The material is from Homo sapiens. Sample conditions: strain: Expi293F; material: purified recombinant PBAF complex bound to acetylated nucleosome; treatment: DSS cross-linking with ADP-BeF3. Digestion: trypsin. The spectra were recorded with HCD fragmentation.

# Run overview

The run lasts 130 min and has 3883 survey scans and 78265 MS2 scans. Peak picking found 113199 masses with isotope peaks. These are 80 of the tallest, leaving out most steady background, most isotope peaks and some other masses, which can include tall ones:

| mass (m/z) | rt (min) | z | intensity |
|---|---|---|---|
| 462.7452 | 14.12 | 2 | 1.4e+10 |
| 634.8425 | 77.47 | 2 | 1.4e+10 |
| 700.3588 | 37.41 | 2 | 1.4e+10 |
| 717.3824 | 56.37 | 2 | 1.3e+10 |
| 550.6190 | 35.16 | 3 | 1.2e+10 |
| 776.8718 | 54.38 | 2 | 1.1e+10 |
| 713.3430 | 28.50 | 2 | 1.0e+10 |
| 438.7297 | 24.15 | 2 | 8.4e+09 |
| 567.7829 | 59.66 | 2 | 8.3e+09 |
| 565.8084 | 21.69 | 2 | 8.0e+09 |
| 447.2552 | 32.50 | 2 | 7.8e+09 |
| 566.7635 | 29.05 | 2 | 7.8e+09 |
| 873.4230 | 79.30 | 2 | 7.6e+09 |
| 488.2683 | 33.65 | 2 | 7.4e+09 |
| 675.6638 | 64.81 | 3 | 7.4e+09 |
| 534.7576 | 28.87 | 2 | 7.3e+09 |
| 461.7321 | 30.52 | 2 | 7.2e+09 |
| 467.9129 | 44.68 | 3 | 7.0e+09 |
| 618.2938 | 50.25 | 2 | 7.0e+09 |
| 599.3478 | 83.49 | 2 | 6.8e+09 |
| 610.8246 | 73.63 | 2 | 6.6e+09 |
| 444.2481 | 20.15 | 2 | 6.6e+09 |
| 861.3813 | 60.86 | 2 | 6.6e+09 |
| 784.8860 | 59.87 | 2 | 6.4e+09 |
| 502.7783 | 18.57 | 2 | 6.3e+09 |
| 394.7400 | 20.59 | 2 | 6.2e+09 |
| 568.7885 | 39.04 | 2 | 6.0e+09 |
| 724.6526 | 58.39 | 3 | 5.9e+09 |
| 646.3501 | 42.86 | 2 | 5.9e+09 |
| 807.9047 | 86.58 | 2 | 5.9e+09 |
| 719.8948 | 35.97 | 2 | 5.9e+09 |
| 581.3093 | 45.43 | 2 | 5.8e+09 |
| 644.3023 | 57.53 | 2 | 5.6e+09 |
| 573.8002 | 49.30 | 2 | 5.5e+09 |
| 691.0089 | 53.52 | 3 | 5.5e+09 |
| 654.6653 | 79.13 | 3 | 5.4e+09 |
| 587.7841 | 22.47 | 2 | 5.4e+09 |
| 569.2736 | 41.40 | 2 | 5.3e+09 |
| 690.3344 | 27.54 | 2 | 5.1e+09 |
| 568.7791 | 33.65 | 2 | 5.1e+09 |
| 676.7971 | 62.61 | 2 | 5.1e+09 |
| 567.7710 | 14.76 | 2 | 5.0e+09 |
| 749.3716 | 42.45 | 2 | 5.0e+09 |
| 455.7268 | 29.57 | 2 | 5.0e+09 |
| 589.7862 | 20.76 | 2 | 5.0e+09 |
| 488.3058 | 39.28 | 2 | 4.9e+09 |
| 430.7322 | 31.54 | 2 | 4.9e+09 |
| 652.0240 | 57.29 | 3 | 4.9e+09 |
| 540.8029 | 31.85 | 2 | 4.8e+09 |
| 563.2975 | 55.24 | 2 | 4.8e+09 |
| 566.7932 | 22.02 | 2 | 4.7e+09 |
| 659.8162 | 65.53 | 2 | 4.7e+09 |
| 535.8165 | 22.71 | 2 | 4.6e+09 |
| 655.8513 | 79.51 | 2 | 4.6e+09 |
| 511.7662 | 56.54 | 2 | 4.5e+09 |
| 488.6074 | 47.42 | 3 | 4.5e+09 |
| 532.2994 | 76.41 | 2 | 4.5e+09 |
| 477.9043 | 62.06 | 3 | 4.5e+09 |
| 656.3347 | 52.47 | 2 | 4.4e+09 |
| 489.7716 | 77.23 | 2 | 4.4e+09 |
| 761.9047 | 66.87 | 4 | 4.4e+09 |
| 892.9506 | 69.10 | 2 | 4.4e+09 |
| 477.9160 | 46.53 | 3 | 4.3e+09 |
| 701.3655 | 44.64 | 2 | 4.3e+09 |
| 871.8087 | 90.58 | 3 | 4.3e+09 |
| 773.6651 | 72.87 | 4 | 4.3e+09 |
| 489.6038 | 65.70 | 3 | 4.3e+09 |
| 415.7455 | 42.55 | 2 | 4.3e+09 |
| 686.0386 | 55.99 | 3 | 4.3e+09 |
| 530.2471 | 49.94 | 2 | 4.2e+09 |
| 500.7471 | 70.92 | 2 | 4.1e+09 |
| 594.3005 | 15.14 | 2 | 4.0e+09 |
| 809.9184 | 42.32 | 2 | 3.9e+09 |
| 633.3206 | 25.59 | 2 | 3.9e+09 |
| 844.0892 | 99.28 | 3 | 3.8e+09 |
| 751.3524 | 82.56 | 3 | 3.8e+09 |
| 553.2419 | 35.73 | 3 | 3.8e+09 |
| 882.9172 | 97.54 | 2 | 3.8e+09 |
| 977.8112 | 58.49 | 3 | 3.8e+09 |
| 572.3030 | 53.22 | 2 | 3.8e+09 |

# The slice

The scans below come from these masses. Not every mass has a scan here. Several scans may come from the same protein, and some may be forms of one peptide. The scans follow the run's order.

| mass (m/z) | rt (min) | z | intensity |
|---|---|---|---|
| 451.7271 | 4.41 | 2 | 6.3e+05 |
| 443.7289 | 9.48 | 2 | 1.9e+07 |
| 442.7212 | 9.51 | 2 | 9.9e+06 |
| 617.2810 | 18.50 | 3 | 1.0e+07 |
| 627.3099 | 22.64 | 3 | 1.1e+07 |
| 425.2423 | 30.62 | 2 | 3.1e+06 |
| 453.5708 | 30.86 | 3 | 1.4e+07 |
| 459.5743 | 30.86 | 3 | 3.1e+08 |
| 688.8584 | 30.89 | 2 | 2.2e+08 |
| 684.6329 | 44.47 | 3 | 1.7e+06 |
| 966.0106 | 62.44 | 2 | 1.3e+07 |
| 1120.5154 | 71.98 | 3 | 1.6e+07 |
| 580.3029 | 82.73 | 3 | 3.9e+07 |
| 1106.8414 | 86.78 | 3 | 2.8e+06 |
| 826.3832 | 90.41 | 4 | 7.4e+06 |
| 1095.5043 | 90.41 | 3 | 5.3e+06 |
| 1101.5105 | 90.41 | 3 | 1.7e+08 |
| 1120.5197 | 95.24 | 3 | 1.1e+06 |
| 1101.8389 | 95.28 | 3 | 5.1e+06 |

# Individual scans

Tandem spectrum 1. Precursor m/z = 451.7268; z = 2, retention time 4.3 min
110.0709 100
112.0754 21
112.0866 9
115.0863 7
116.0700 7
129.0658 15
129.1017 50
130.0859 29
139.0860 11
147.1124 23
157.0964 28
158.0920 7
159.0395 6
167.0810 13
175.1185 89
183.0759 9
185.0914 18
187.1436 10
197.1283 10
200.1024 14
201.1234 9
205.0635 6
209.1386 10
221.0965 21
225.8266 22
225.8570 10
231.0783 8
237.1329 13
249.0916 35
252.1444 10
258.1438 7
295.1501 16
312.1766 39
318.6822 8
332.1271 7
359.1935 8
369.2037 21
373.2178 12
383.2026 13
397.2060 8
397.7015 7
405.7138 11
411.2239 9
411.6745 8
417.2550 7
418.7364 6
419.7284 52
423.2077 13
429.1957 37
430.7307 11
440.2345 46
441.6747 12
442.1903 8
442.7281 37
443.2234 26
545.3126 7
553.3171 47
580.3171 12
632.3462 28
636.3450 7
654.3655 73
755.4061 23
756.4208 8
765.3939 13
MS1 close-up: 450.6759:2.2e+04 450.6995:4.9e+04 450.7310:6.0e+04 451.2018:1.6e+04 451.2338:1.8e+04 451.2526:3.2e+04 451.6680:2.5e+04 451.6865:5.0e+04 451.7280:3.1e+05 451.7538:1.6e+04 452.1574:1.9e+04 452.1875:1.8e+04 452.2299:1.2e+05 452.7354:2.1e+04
Leading candidate: M(ox)TTLQHR - 99%
Source protein: Actin-related protein 8 (ACTR8, Q9H981)
What each peak is:
H immonium 110.0709
R-NH3 immonium 112.0866
y1-NH3 158.0920
y1 175.1185
b2-CH4SO 185.0914
a2 221.0965
b2-H2O 231.0783
b2 249.0916
y2-NH3 295.1501
y2 312.1766
y5-H2O²⁺ 318.6822
b3-H2O 332.1271
y6-H2O²⁺ 369.2037
precursor-CH4SO²⁺ 419.7284
y3-NH3 423.2077
y3 440.2345
y4 553.3171
y5 654.3655
y6 755.4061

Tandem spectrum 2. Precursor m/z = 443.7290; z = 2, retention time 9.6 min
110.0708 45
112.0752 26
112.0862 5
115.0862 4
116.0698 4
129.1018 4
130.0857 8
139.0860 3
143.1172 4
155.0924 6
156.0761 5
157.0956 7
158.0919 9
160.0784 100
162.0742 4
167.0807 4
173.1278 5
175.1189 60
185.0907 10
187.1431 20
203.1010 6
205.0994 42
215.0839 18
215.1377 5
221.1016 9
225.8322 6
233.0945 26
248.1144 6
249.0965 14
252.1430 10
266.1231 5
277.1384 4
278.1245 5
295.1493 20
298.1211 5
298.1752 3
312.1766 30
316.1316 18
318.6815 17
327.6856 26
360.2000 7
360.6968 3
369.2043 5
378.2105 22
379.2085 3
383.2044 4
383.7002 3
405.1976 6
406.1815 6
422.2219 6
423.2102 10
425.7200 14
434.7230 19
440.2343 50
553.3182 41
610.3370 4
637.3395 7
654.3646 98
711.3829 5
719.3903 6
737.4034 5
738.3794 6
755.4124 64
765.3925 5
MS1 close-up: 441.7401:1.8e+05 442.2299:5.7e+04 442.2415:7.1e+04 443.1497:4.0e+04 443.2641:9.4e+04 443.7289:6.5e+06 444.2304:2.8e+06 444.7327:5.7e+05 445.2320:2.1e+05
Relative to scan 1, this peptide measures about 16.00 Da lighter. The peaks in common include that scan's y1, y2, y3, y4, y5 and y6. Moved by the same mass: scan 1's b2 to 233.0945.
Leading candidate: MTTLQHR - 99%
Source protein: Actin-related protein 8 (ACTR8, Q9H981)
What each peak is:
H immonium 110.0708
R-NH3 immonium 112.0862
y1-NH3 158.0919
y1 175.1189
internal TT-H2O 185.0907
internal TL-CO 187.1431
internal TT 203.1010
a2 205.0994
b2-H2O 215.0839
internal TL 215.1377
b2 233.0945
internal QH 266.1231
y2-NH3 295.1493
y2 312.1766
b3-H2O 316.1316
y5-H2O²⁺ 318.6815
y5²⁺ 327.6856
y6-H2O²⁺ 369.2043
y6²⁺ 378.2105
internal LQH 379.2085
y3-H2O 422.2219
y3-NH3 423.2102
precursor-H2O²⁺ 434.7230
y3 440.2343
y4 553.3182
y5-NH3 637.3395
y5 654.3646
y6-H2O 737.4034
y6-NH3 738.3794
y6 755.4124

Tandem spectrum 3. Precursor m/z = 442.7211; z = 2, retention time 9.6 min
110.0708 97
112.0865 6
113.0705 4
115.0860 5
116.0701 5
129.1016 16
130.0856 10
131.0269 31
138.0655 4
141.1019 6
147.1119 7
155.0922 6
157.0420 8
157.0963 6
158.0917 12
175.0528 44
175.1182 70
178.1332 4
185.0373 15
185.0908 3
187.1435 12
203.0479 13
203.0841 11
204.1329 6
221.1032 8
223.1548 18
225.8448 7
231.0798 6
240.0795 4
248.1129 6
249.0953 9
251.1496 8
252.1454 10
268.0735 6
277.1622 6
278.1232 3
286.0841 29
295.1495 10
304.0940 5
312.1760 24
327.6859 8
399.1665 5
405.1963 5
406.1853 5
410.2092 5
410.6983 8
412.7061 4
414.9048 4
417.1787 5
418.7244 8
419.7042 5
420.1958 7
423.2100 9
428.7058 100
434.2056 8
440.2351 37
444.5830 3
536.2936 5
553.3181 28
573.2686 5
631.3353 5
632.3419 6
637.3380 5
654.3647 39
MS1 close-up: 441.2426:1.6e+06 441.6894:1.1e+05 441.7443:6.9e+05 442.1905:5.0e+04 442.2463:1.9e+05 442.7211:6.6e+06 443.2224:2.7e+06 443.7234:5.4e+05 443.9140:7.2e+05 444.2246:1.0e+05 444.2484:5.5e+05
Relative to scan 1, the neutral mass is about 18.01 Da lighter. Recurring here: scan 1's y1, y2, y3, y4 and y5. Shifted by that mass: that scan's b2 to 231.0798.
Leading candidate: M(ox)T(-h2o)TLQHR - 90%
Source protein: Actin-related protein 8 (ACTR8, Q9H981)
What each peak is:
H immonium 110.0708
R-NH3 immonium 112.0865
internal T(-h2o)T-CO 157.0963
y1-NH3 158.0917
y1 175.1182
internal T(-h2o)T 185.0908
a2 203.0841
b2 231.0798
y4²⁺ 277.1622
y2-NH3 295.1495
y2 312.1760
y5²⁺ 327.6859
y3-NH3 423.2100
precursor-NH3²⁺ 434.2056
y3 440.2351
y4-NH3 536.2936
y4 553.3181
b5 573.2686
y5-NH3 637.3380
y5 654.3647

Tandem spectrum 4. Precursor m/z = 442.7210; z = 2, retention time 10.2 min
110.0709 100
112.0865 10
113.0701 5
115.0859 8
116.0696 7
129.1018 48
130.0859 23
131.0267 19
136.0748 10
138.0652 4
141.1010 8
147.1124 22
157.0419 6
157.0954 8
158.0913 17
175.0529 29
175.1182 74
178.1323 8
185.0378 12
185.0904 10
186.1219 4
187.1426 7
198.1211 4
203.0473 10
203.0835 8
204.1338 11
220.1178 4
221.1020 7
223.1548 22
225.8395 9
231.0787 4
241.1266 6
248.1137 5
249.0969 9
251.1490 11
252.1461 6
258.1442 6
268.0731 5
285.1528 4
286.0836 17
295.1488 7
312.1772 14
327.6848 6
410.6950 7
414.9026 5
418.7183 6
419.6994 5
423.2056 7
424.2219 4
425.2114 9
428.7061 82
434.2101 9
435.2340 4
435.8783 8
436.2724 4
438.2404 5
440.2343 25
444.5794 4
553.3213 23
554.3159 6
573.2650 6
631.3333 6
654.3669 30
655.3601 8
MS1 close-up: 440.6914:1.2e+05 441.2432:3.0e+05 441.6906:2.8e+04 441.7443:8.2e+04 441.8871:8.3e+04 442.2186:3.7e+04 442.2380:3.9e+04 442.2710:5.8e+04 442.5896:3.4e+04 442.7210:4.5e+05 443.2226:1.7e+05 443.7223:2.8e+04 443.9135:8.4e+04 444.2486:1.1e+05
Same precursor as scan 3. Recurring here: that scan's b2, b5, y1, y2, y3, y4, y5 and y5²⁺.
Leading candidate: M(ox)T(-h2o)TLQHR - 90%
Source protein: Actin-related protein 8 (ACTR8, Q9H981)
What each peak is:
H immonium 110.0709
R-NH3 immonium 112.0865
y1-NH3 158.0913
y1 175.1182
a2 203.0835
b2 231.0787
y2-NH3 295.1488
y2 312.1772
y5²⁺ 327.6848
y3-NH3 423.2056
precursor-NH3²⁺ 434.2101
y3 440.2343
y4 553.3213
b5 573.2650
y5 654.3669

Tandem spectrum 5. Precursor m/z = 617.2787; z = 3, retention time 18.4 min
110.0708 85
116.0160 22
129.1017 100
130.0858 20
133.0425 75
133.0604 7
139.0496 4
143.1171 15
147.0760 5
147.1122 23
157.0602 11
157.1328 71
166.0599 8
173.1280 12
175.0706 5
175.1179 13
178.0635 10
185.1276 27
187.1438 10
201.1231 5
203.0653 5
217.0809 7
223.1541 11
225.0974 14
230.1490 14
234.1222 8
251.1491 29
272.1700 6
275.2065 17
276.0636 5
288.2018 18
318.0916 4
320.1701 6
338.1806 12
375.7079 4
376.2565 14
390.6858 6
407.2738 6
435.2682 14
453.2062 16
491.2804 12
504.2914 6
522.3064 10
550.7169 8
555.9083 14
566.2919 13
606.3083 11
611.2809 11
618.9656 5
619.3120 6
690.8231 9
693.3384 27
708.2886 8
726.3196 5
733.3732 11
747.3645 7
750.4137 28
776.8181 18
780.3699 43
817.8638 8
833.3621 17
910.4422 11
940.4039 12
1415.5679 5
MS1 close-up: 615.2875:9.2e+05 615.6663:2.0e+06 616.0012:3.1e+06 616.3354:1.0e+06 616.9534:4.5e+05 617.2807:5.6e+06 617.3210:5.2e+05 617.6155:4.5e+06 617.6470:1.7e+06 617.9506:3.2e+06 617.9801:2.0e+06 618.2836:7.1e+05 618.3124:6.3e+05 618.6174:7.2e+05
Leading candidate: AILHSIDC(cam)C(cam)SSDDTKK - 90%
Source protein: Actin-related protein 8 (ACTR8, Q9H981)
What each peak is:
H immonium 110.0708
y1-H2O 129.1017
y1-NH3 130.0858
C(cam) immonium 133.0425
internal SS-CO 147.0760
y1 147.1122
internal SS-H2O 157.0602
a2 157.1328
internal SI-CO 173.1280
internal SS 175.0706
b2 185.1276
internal SI 201.1231
internal SD 203.0653
internal DT 217.0809
internal LH-CO 223.1541
internal HS 225.0974
internal TK 230.1490
internal LH 251.1491
y2 275.2065
internal DC(cam) 276.0636
internal SDD 318.0916
internal LHS-H2O 320.1701
internal LHS 338.1806
b7²⁺ 375.7079
y3 376.2565
y7²⁺ 390.6858
a4 407.2738
b4 435.2682
internal HSID 453.2062
y4 491.2804
b5-H2O 504.2914
b5 522.3064
y9²⁺ 550.7169
y14³⁺ 555.9083
y5 606.3083
precursor-H2O³⁺ 611.2809
y6 693.3384
y12²⁺ 708.2886
b7 750.4137
y13²⁺ 776.8181
y7 780.3699
y14²⁺ 833.3621
b8 910.4422
y8 940.4039
y12 1415.5679

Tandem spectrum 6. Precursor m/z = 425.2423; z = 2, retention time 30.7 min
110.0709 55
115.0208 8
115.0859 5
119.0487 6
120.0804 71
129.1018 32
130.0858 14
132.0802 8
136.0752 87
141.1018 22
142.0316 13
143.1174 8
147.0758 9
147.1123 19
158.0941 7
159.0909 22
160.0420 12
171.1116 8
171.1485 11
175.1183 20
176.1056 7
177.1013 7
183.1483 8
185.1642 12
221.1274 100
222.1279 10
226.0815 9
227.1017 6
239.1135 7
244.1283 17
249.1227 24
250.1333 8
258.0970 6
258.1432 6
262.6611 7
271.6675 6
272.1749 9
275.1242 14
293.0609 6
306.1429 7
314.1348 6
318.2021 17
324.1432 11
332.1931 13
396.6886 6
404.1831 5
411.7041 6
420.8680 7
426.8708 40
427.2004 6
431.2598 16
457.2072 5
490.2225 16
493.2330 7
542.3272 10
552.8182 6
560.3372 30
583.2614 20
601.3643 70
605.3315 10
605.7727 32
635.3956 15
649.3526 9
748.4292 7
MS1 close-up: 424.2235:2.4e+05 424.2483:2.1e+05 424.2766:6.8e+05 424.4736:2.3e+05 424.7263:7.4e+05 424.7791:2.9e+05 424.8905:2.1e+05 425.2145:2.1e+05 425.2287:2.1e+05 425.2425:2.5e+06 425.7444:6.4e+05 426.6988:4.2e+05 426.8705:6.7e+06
Leading candidate: TFGIVGQK - 99%
Source protein: Actin-related protein 8 (ACTR8, Q9H981)
What each peak is:
F immonium 120.0804
y1-H2O 129.1018
y1-NH3 130.0858
y1 147.1123
a2 221.1274
b2 249.1227
y2-NH3 258.1432
b3 306.1429
y3 332.1931
y4 431.2598
y6 601.3643
y7 748.4292

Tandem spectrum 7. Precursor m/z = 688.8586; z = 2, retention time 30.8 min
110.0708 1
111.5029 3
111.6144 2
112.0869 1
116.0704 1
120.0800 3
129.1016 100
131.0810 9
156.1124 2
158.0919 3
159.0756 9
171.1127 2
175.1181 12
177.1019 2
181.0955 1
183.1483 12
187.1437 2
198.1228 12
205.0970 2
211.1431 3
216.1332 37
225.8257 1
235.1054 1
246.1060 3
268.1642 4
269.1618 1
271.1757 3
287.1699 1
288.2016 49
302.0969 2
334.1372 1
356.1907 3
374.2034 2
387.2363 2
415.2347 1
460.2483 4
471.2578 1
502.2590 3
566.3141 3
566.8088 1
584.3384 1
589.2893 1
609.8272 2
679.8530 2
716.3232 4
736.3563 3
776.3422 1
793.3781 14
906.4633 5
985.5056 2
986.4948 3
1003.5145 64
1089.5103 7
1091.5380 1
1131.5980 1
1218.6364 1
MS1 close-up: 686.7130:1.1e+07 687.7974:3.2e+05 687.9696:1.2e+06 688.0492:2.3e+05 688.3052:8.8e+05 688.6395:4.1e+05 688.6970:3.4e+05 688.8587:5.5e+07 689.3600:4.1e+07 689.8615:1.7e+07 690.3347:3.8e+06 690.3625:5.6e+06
Leading candidate: SASKPIGFEGDLR - 99%
Source protein: Actin-related protein 8 (ACTR8, Q9H981)
What each peak is:
R-NH3 immonium 112.0869
F immonium 120.0800
a2 131.0810
y1-NH3 158.0919
b2 159.0756
internal IG 171.1127
y1 175.1181
internal GF-CO 177.1019
internal PI-CO 183.1483
internal SK-H2O 198.1228
internal GF 205.0970
internal PI 211.1431
internal SK 216.1332
b3 246.1060
internal PIG 268.1642
y2-NH3 271.1757
internal ASK 287.1699
y2 288.2016
internal EGD 302.0969
internal GFE 334.1372
b4-H2O 356.1907
b4 374.2034
internal PIGF 415.2347
y4 460.2483
b5 471.2578
y9²⁺ 502.2590
y10²⁺ 566.3141
b6 584.3384
y5 589.2893
y11²⁺ 609.8272
precursor-H2O²⁺ 679.8530
y6 736.3563
y7-NH3 776.3422
y7 793.3781
y8 906.4633
y9-H2O 985.5056
y9-NH3 986.4948
y9 1003.5145
b11 1089.5103
y10 1131.5980
y11 1218.6364

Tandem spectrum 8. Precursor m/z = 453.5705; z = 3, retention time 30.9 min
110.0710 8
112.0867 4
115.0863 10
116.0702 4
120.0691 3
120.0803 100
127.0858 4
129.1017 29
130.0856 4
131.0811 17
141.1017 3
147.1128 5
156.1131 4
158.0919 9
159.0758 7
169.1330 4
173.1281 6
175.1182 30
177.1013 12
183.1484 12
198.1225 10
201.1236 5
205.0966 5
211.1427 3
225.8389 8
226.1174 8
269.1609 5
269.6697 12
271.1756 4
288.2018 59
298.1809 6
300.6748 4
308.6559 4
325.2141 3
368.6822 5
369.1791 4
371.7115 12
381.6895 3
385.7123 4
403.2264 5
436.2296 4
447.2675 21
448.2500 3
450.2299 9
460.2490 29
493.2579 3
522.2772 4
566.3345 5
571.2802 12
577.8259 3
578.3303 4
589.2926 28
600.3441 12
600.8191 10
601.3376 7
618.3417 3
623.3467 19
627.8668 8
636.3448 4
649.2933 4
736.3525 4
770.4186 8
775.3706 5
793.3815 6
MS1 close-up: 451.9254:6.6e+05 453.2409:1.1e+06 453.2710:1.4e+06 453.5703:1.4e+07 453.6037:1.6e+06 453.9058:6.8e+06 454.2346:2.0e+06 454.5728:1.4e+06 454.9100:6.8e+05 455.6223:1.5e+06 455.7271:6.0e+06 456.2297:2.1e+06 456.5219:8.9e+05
Compared with scan 7, the neutral mass is about 18.01 Da lighter. Shared peaks include that scan's b2, y1, y2, y4, y5, y6 and y7. Moved by the same mass, divided by the ion's charge: scan 7's b6 to 566.3345, y11²⁺ to 600.8191.
Leading candidate: SAS(-h2o)KPIGFEGDLR - 70%
Source protein: Actin-related protein 8 (ACTR8, Q9H981), if the peptide is right
What each peak is:
R-NH3 immonium 112.0867
F immonium 120.0803
a2 131.0811
y1-NH3 158.0919
b2 159.0758
y1 175.1182
internal GF-CO 177.1013
internal PI-CO 183.1484
internal S(-h2o)K 198.1225
internal GF 205.0966
internal PI 211.1427
internal AS(-h2o)K 269.1609
y2-NH3 271.1756
y2 288.2018
y6²⁺ 368.6822
b8²⁺ 385.7123
y3 403.2264
b9²⁺ 450.2299
y4 460.2490
y9-H2O²⁺ 493.2579
b6 566.3345
y5-H2O 571.2802
y5 589.2926
y11²⁺ 600.8191
b7 623.3467
y12²⁺ 636.3448
y6 736.3525
b8 770.4186
y7-H2O 775.3706
y7 793.3815

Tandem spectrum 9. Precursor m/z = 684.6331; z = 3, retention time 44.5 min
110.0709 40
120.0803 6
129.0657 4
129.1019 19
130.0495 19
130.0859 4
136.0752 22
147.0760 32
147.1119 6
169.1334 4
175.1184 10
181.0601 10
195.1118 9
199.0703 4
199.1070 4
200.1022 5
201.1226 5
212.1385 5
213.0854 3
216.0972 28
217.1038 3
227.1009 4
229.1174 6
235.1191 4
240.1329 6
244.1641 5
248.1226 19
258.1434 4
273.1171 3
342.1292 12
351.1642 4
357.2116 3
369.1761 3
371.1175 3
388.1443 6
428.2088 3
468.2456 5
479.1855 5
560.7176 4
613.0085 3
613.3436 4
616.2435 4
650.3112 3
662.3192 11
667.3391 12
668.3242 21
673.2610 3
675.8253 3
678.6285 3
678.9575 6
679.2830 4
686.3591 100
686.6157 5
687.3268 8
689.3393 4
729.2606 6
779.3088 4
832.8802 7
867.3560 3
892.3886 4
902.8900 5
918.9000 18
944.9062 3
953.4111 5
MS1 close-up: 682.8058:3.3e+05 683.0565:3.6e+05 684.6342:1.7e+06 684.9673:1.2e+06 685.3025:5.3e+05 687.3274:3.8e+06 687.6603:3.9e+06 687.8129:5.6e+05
Leading candidate: SQGDPEDPHDEHYLLATQ - 90%
Source protein: Actin-related protein 8 (ACTR8, Q9H981)
What each peak is:
H immonium 110.0709
y1-H2O 129.0657
y1-NH3 130.0495
Y immonium 136.0752
y1 147.0760
b2-NH3 199.0703
internal PE-CO 199.1070
internal DP 213.0854
b2 216.0972
internal PE 227.1009
internal PH 235.1191
y2 248.1226
b3 273.1171
internal DPE 342.1292
b4-NH3 371.1175
b4 388.1443
internal EDPH 479.1855
internal PHDEH 616.2435
y11²⁺ 662.3192
precursor-H2O³⁺ 678.6285
precursor-NH3³⁺ 678.9575
b7 729.2606
internal PHDEHY 779.3088
y14²⁺ 832.8802
b15²⁺ 867.3560
b16²⁺ 902.8900
y16²⁺ 918.9000
b17-NH3²⁺ 944.9062
b17²⁺ 953.4111

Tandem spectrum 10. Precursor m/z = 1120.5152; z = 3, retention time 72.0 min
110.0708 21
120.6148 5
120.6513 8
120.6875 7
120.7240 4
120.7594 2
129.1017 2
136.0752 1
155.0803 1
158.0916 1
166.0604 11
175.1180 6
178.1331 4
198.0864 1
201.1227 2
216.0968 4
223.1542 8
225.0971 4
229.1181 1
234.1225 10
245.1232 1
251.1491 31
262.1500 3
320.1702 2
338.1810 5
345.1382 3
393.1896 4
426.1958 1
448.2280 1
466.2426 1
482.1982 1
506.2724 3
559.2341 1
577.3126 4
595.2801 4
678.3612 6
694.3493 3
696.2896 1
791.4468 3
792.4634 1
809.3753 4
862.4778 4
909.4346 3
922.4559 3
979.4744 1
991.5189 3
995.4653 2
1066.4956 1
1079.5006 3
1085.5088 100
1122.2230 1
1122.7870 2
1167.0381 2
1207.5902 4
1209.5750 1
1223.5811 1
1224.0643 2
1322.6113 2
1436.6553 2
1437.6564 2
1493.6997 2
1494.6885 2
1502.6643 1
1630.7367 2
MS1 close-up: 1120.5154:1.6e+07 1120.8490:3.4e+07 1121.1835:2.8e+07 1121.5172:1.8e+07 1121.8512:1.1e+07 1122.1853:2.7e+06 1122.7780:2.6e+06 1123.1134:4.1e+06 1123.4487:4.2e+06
Leading candidate: unidentified

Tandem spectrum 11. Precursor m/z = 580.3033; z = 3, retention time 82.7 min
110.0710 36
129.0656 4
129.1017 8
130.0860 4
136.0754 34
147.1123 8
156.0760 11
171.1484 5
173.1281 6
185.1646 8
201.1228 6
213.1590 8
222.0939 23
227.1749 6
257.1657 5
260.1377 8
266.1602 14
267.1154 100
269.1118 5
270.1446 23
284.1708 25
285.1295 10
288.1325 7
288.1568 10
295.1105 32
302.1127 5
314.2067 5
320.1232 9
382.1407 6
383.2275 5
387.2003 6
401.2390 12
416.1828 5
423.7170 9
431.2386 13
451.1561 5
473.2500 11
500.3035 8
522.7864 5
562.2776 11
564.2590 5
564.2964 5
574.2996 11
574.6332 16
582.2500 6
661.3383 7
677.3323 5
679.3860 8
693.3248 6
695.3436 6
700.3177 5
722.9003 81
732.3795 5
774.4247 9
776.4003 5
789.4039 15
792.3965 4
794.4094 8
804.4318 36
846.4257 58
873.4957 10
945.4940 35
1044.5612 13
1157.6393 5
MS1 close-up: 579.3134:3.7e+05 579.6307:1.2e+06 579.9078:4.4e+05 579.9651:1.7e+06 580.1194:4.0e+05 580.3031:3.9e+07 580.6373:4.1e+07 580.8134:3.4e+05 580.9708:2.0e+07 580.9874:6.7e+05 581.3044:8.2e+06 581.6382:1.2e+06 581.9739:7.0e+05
Leading candidate: MYSSILVVGGGLMFHK - 99%
Source protein: Actin-related protein 8 (ACTR8, Q9H981)
What each peak is:
H immonium 110.0710
y1-H2O 129.1017
y1-NH3 130.0860
Y immonium 136.0754
y1 147.1123
internal SI-CO 173.1281
internal LV-CO 185.1646
internal SI 201.1228
internal LV 213.1590
internal IL 227.1749
y2-H2O 266.1602
a2 267.1154
internal SSI-H2O 270.1446
y2 284.1708
internal SSI 288.1568
b2 295.1105
internal SIL 314.2067
b3 382.1407
internal SSIL 401.2390
y8²⁺ 423.7170
y3 431.2386
y9²⁺ 473.2500
y10²⁺ 522.7864
y4 562.2776
precursor-H2O³⁺ 574.2996
precursor-NH3³⁺ 574.6332
b6-H2O 677.3323
y13²⁺ 679.3860
b6 695.3436
y14²⁺ 722.9003
y6 732.3795
b7-H2O 776.4003
y7 789.4039
b7 794.4094
y15²⁺ 804.4318
y8 846.4257
y9 945.4940
y10 1044.5612
y11 1157.6393

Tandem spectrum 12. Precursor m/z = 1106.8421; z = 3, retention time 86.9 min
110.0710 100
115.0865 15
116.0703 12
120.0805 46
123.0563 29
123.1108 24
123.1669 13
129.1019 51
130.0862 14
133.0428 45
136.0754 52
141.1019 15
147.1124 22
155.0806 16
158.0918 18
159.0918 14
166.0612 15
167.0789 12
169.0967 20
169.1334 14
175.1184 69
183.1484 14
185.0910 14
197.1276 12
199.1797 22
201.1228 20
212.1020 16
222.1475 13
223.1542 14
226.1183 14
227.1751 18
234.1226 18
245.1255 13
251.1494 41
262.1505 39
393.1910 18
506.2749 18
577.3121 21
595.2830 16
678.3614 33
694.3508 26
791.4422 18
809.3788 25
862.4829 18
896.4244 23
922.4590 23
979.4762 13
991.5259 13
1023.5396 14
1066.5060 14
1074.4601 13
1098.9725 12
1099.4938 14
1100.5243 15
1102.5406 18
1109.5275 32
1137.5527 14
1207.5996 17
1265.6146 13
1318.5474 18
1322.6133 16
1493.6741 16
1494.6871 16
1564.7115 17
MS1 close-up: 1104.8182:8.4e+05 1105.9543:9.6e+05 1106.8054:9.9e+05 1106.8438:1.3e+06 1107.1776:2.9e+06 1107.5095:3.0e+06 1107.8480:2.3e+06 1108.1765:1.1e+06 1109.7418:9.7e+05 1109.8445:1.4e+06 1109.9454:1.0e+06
Leading candidate: LHSQEVDLGSAQGDGLM(ox)AGNDSEEALTALMSR - 99%
Source protein: Actin-related protein 8 (ACTR8, Q9H981)
What each peak is:
H immonium 110.0710
y1-NH3 158.0918
y1 175.1184
a2 223.1542
y2-NH3 245.1255
b2 251.1494
y2 262.1505
y3 393.1910
y4 506.2749
y5 577.3121
b5 595.2830
y6 678.3614
b6 694.3508
y7 791.4422
b7 809.3788
y8 862.4829
b8 922.4590
b9 979.4762
y9 991.5259
b10 1066.5060
y10-H2O 1102.5406
b11 1137.5527
y11 1207.5996
b12 1265.6146
b13 1322.6133
y14 1493.6741
b15 1494.6871
y15 1564.7115

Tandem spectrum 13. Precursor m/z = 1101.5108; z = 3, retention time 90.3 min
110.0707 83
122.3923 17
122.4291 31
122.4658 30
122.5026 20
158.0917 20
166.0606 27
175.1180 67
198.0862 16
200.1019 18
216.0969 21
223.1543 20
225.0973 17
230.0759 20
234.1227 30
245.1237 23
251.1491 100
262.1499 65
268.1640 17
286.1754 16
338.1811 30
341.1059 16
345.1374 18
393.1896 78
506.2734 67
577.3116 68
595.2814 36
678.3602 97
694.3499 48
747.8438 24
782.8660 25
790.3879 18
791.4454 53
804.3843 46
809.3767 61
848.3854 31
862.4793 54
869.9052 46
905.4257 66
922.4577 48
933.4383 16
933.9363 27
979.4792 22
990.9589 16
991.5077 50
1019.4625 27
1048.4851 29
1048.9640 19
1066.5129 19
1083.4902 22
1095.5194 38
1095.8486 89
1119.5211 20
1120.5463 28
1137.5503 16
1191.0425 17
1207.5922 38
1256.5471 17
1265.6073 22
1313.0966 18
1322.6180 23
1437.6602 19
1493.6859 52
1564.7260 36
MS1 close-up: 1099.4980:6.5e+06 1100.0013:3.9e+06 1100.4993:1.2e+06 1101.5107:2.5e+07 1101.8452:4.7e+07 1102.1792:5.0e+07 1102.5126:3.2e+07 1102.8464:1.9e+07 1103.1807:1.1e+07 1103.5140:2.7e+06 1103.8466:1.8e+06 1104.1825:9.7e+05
Relative to scan 12, this peptide measures about 15.99 Da lighter. Shared peaks include that scan's y4, y5, y6, y7, y8, y11, y14 and y15.
Leading candidate: LHSQEVDLGSAQGDGLMAGNDSEEALTALMSR - 99%
Source protein: Actin-related protein 8 (ACTR8, Q9H981)
What each peak is:
H immonium 110.0707
y1-NH3 158.0917
y1 175.1180
internal SQ-H2O 198.0862
internal AQ 200.1019
internal SQ 216.0969
a2 223.1543
internal HS 225.0973
internal ND 230.0759
y2-NH3 245.1237
b2 251.1491
y2 262.1499
internal ALT-H2O 268.1640
internal ALT 286.1754
b3 338.1811
internal SQE 345.1374
y3 393.1896
y4 506.2734
y5 577.3116
b5 595.2814
y6 678.3602
b6 694.3499
b15²⁺ 747.8438
y15²⁺ 782.8660
y7 791.4454
b16²⁺ 804.3843
b7 809.3767
y16²⁺ 848.3854
y8 862.4793
b17²⁺ 869.9052
b18²⁺ 905.4257
b8 922.4577
y18²⁺ 933.4383
b19²⁺ 933.9363
b9 979.4792
b20²⁺ 990.9589
y20²⁺ 1019.4625
b10 1066.5129
y21²⁺ 1083.4902
precursor-H2O³⁺ 1095.5194
precursor-H2O³⁺ M+1 1095.8486
b11 1137.5503
y24²⁺ 1191.0425
y11 1207.5922
b25²⁺ 1256.5471
b12 1265.6073
b26²⁺ 1313.0966
b13 1322.6180
b14 1437.6602
y14 1493.6859
y15 1564.7260

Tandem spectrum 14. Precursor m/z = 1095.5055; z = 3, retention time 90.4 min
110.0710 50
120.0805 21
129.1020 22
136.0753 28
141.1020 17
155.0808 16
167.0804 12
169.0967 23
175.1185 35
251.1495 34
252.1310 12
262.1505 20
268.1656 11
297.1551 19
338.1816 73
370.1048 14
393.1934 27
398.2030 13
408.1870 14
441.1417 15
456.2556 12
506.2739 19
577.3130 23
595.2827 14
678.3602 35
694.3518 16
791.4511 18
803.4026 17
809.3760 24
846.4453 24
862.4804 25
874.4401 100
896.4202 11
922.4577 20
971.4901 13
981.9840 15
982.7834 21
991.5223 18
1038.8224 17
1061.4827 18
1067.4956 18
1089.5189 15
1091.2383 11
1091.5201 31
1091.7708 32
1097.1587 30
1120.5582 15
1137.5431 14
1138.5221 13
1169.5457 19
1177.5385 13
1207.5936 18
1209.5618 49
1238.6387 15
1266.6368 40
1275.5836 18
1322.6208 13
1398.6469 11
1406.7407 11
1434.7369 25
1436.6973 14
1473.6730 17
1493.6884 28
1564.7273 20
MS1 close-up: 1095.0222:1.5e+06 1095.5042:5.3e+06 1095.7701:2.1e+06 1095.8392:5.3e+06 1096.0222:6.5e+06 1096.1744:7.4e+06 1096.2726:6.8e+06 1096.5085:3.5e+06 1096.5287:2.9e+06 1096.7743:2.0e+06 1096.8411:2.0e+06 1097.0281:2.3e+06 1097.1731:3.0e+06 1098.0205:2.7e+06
Relative to scan 13, this peptide measures about 18.02 Da lighter. Recurring here: that scan's y4, y5, y6, y7, y8, y11, y14 and y15. Moved by the same mass, divided by the ion's charge: scan 13's b18²⁺ to 896.4202.
Leading candidate: LHSQEVDLGSAQGD(-h2o)GLMAGNDSEEALTALMSR - 75%; alternatively LHSQEVDLGS(-h2o)AQGDGLMAGNDSEEALTALMSR - 5%
Source protein: Actin-related protein 8 (ACTR8, Q9H981), if the peptide is right
What each peak is for the leading candidate:
H immonium 110.0710
y1 175.1185
b2 251.1495
y2 262.1505
b3 338.1816
y3 393.1934
y4 506.2739
y5 577.3130
b5 595.2827
y6 678.3602
b6 694.3518
y7 791.4511
b7 809.3760
y8 862.4804
b18²⁺ 896.4202
b8 922.4577
y9 991.5223
y10 1120.5582
b11 1137.5431
y11 1207.5936
b13 1322.6208
y14 1493.6884
y15 1564.7273

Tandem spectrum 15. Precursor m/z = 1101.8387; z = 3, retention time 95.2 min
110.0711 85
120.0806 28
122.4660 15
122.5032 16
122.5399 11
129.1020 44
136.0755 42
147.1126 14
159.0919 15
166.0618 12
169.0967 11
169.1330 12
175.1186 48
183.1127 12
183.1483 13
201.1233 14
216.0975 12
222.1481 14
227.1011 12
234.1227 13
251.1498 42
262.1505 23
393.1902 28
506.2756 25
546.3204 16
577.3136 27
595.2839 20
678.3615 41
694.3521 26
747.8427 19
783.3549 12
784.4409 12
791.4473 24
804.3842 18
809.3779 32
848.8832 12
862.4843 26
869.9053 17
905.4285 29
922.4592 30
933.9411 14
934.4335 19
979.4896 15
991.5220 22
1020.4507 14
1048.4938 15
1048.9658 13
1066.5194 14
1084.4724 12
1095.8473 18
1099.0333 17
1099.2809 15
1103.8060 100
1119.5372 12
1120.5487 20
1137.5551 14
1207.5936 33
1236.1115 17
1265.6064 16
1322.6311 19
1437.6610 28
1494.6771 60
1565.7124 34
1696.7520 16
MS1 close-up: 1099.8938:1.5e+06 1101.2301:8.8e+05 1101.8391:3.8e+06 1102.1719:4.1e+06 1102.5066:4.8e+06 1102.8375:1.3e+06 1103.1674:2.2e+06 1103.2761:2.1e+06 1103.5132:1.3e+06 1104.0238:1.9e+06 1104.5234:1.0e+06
Against scan 13, the neutral mass is about 0.98 Da heavier. Recurring here: scan 13's y2, y3, y4, y5, y6, y7, y8 and y11. Moved by the same mass, divided by the ion's charge: that scan's y15 to 1565.7124, y15²⁺ to 783.3549, y16²⁺ to 848.8832.
Leading candidate: LHSQEVDLGSAQGDGLMAGN(deam)DSEEALTALMSR - 85%
Source protein: Actin-related protein 8 (ACTR8, Q9H981)
What each peak is:
H immonium 110.0711
y1 175.1186
internal SQ 216.0975
b2 251.1498
y2 262.1505
y3 393.1902
y4 506.2756
y5 577.3136
b5 595.2839
y6 678.3615
b6 694.3521
b15²⁺ 747.8427
y15²⁺ 783.3549
y7 791.4473
b16²⁺ 804.3842
b7 809.3779
y16²⁺ 848.8832
y8 862.4843
b17²⁺ 869.9053
b18²⁺ 905.4285
b8 922.4592
b19²⁺ 933.9411
b9 979.4896
y9 991.5220
b10-H2O 1048.4938
b21²⁺ 1048.9658
b10 1066.5194
precursor-H2O³⁺ 1095.8473
b11-H2O 1119.5372
b11 1137.5551
y11 1207.5936
b12 1265.6064
b13 1322.6311
b14 1437.6610
b15 1494.6771
y15 1565.7124
y16 1696.7520

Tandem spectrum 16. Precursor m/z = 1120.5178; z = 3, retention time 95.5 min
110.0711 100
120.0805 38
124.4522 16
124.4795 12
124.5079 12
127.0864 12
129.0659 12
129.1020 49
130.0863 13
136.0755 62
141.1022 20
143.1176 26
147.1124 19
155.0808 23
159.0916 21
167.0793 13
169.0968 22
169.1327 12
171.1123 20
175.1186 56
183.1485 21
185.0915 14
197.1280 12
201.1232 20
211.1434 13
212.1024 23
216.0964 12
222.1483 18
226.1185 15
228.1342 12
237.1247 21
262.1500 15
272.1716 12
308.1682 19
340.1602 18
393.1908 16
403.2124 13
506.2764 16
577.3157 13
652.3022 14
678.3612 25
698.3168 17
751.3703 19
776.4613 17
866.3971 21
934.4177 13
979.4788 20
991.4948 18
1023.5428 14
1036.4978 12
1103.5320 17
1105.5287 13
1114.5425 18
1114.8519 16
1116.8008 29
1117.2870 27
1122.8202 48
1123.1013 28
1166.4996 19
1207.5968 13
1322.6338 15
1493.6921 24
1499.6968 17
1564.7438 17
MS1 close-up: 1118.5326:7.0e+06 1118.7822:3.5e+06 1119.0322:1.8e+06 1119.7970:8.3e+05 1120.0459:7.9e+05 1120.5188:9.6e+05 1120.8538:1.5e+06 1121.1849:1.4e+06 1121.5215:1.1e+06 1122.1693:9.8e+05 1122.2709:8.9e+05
Compared with scan 13, the neutral mass is about 57.02 Da heavier. Shared peaks include scan 13's y2, y3, y4, y5, y6, y11, y14 and y15. Moved by the same mass: scan 13's b2 to 308.1682, b5 to 652.3022, b6 to 751.3703, b7 to 866.3971, b8 to 979.4788.
Leading candidate: (cam)-LHSQEVDLGSAQGDGLMAGNDSEEALTALMSR - 75%; alternatively LH(cam)SQEVDLGSAQGDGLMAGNDSEEALTALMSR - 10%
Source protein: Actin-related protein 8 (ACTR8, Q9H981)
What each peak is for the leading candidate:
H immonium 110.0711
a1 143.1176
b1 171.1123
y1 175.1186
internal GSA 216.0964
y2 262.1500
b2 308.1682
y3 393.1908
y4 506.2764
y5 577.3157
b5 652.3022
y6 678.3612
b6 751.3703
b7 866.3971
b8 979.4788
b9 1036.4978
y10-NH3 1103.5320
b10-H2O 1105.5287
precursor-NH3³⁺ 1114.8519
y11 1207.5968
b12 1322.6338
y14 1493.6921
y15 1564.7438

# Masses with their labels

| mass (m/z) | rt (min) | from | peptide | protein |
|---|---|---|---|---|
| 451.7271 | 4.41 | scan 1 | M(ox)TTLQHR | ACTR8 |
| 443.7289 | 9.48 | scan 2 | MTTLQHR | ACTR8 |
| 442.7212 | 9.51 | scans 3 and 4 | M(ox)T(-h2o)TLQHR | ACTR8 |
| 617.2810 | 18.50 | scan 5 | AILHSIDC(cam)C(cam)SSDDTKK | ACTR8 |
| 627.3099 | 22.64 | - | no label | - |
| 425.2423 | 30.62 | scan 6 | TFGIVGQK | ACTR8 |
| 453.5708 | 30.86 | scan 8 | SAS(-h2o)KPIGFEGDLR (uncertain) | ACTR8, if the peptide is right |
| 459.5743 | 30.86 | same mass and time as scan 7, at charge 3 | SASKPIGFEGDLR | ACTR8 |
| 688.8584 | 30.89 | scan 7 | SASKPIGFEGDLR | ACTR8 |
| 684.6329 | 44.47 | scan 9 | SQGDPEDPHDEHYLLATQ | ACTR8 |
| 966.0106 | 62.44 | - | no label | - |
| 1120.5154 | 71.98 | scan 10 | no label | - |
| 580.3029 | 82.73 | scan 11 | MYSSILVVGGGLMFHK | ACTR8 |
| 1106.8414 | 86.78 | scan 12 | LHSQEVDLGSAQGDGLM(ox)AGNDSEEALTALMSR | ACTR8 |
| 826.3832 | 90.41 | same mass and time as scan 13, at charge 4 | LHSQEVDLGSAQGDGLMAGNDSEEALTALMSR | ACTR8 |
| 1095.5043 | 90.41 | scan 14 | LHSQEVDLGSAQGD(-h2o)GLMAGNDSEEALTALMSR (uncertain) | ACTR8, if the peptide is right |
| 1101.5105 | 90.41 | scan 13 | LHSQEVDLGSAQGDGLMAGNDSEEALTALMSR | ACTR8 |
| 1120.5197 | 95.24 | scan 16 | (cam)-LHSQEVDLGSAQGDGLMAGNDSEEALTALMSR (site uncertain) | ACTR8 |
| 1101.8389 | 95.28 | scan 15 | LHSQEVDLGSAQGDGLMAGN(deam)DSEEALTALMSR | ACTR8 |

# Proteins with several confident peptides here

- Scans 1, 2, 3, 4, 5, 6, 7, 9, 11, 12, 13, 15 and 16: 7 peptides of Actin-related protein 8 (ACTR8, Q9H981). These scans cover residues 397-429, 444-456, 466-497, 514-529 and 531-546 of its 624 residues. Scans 8 and 14 may belong here too.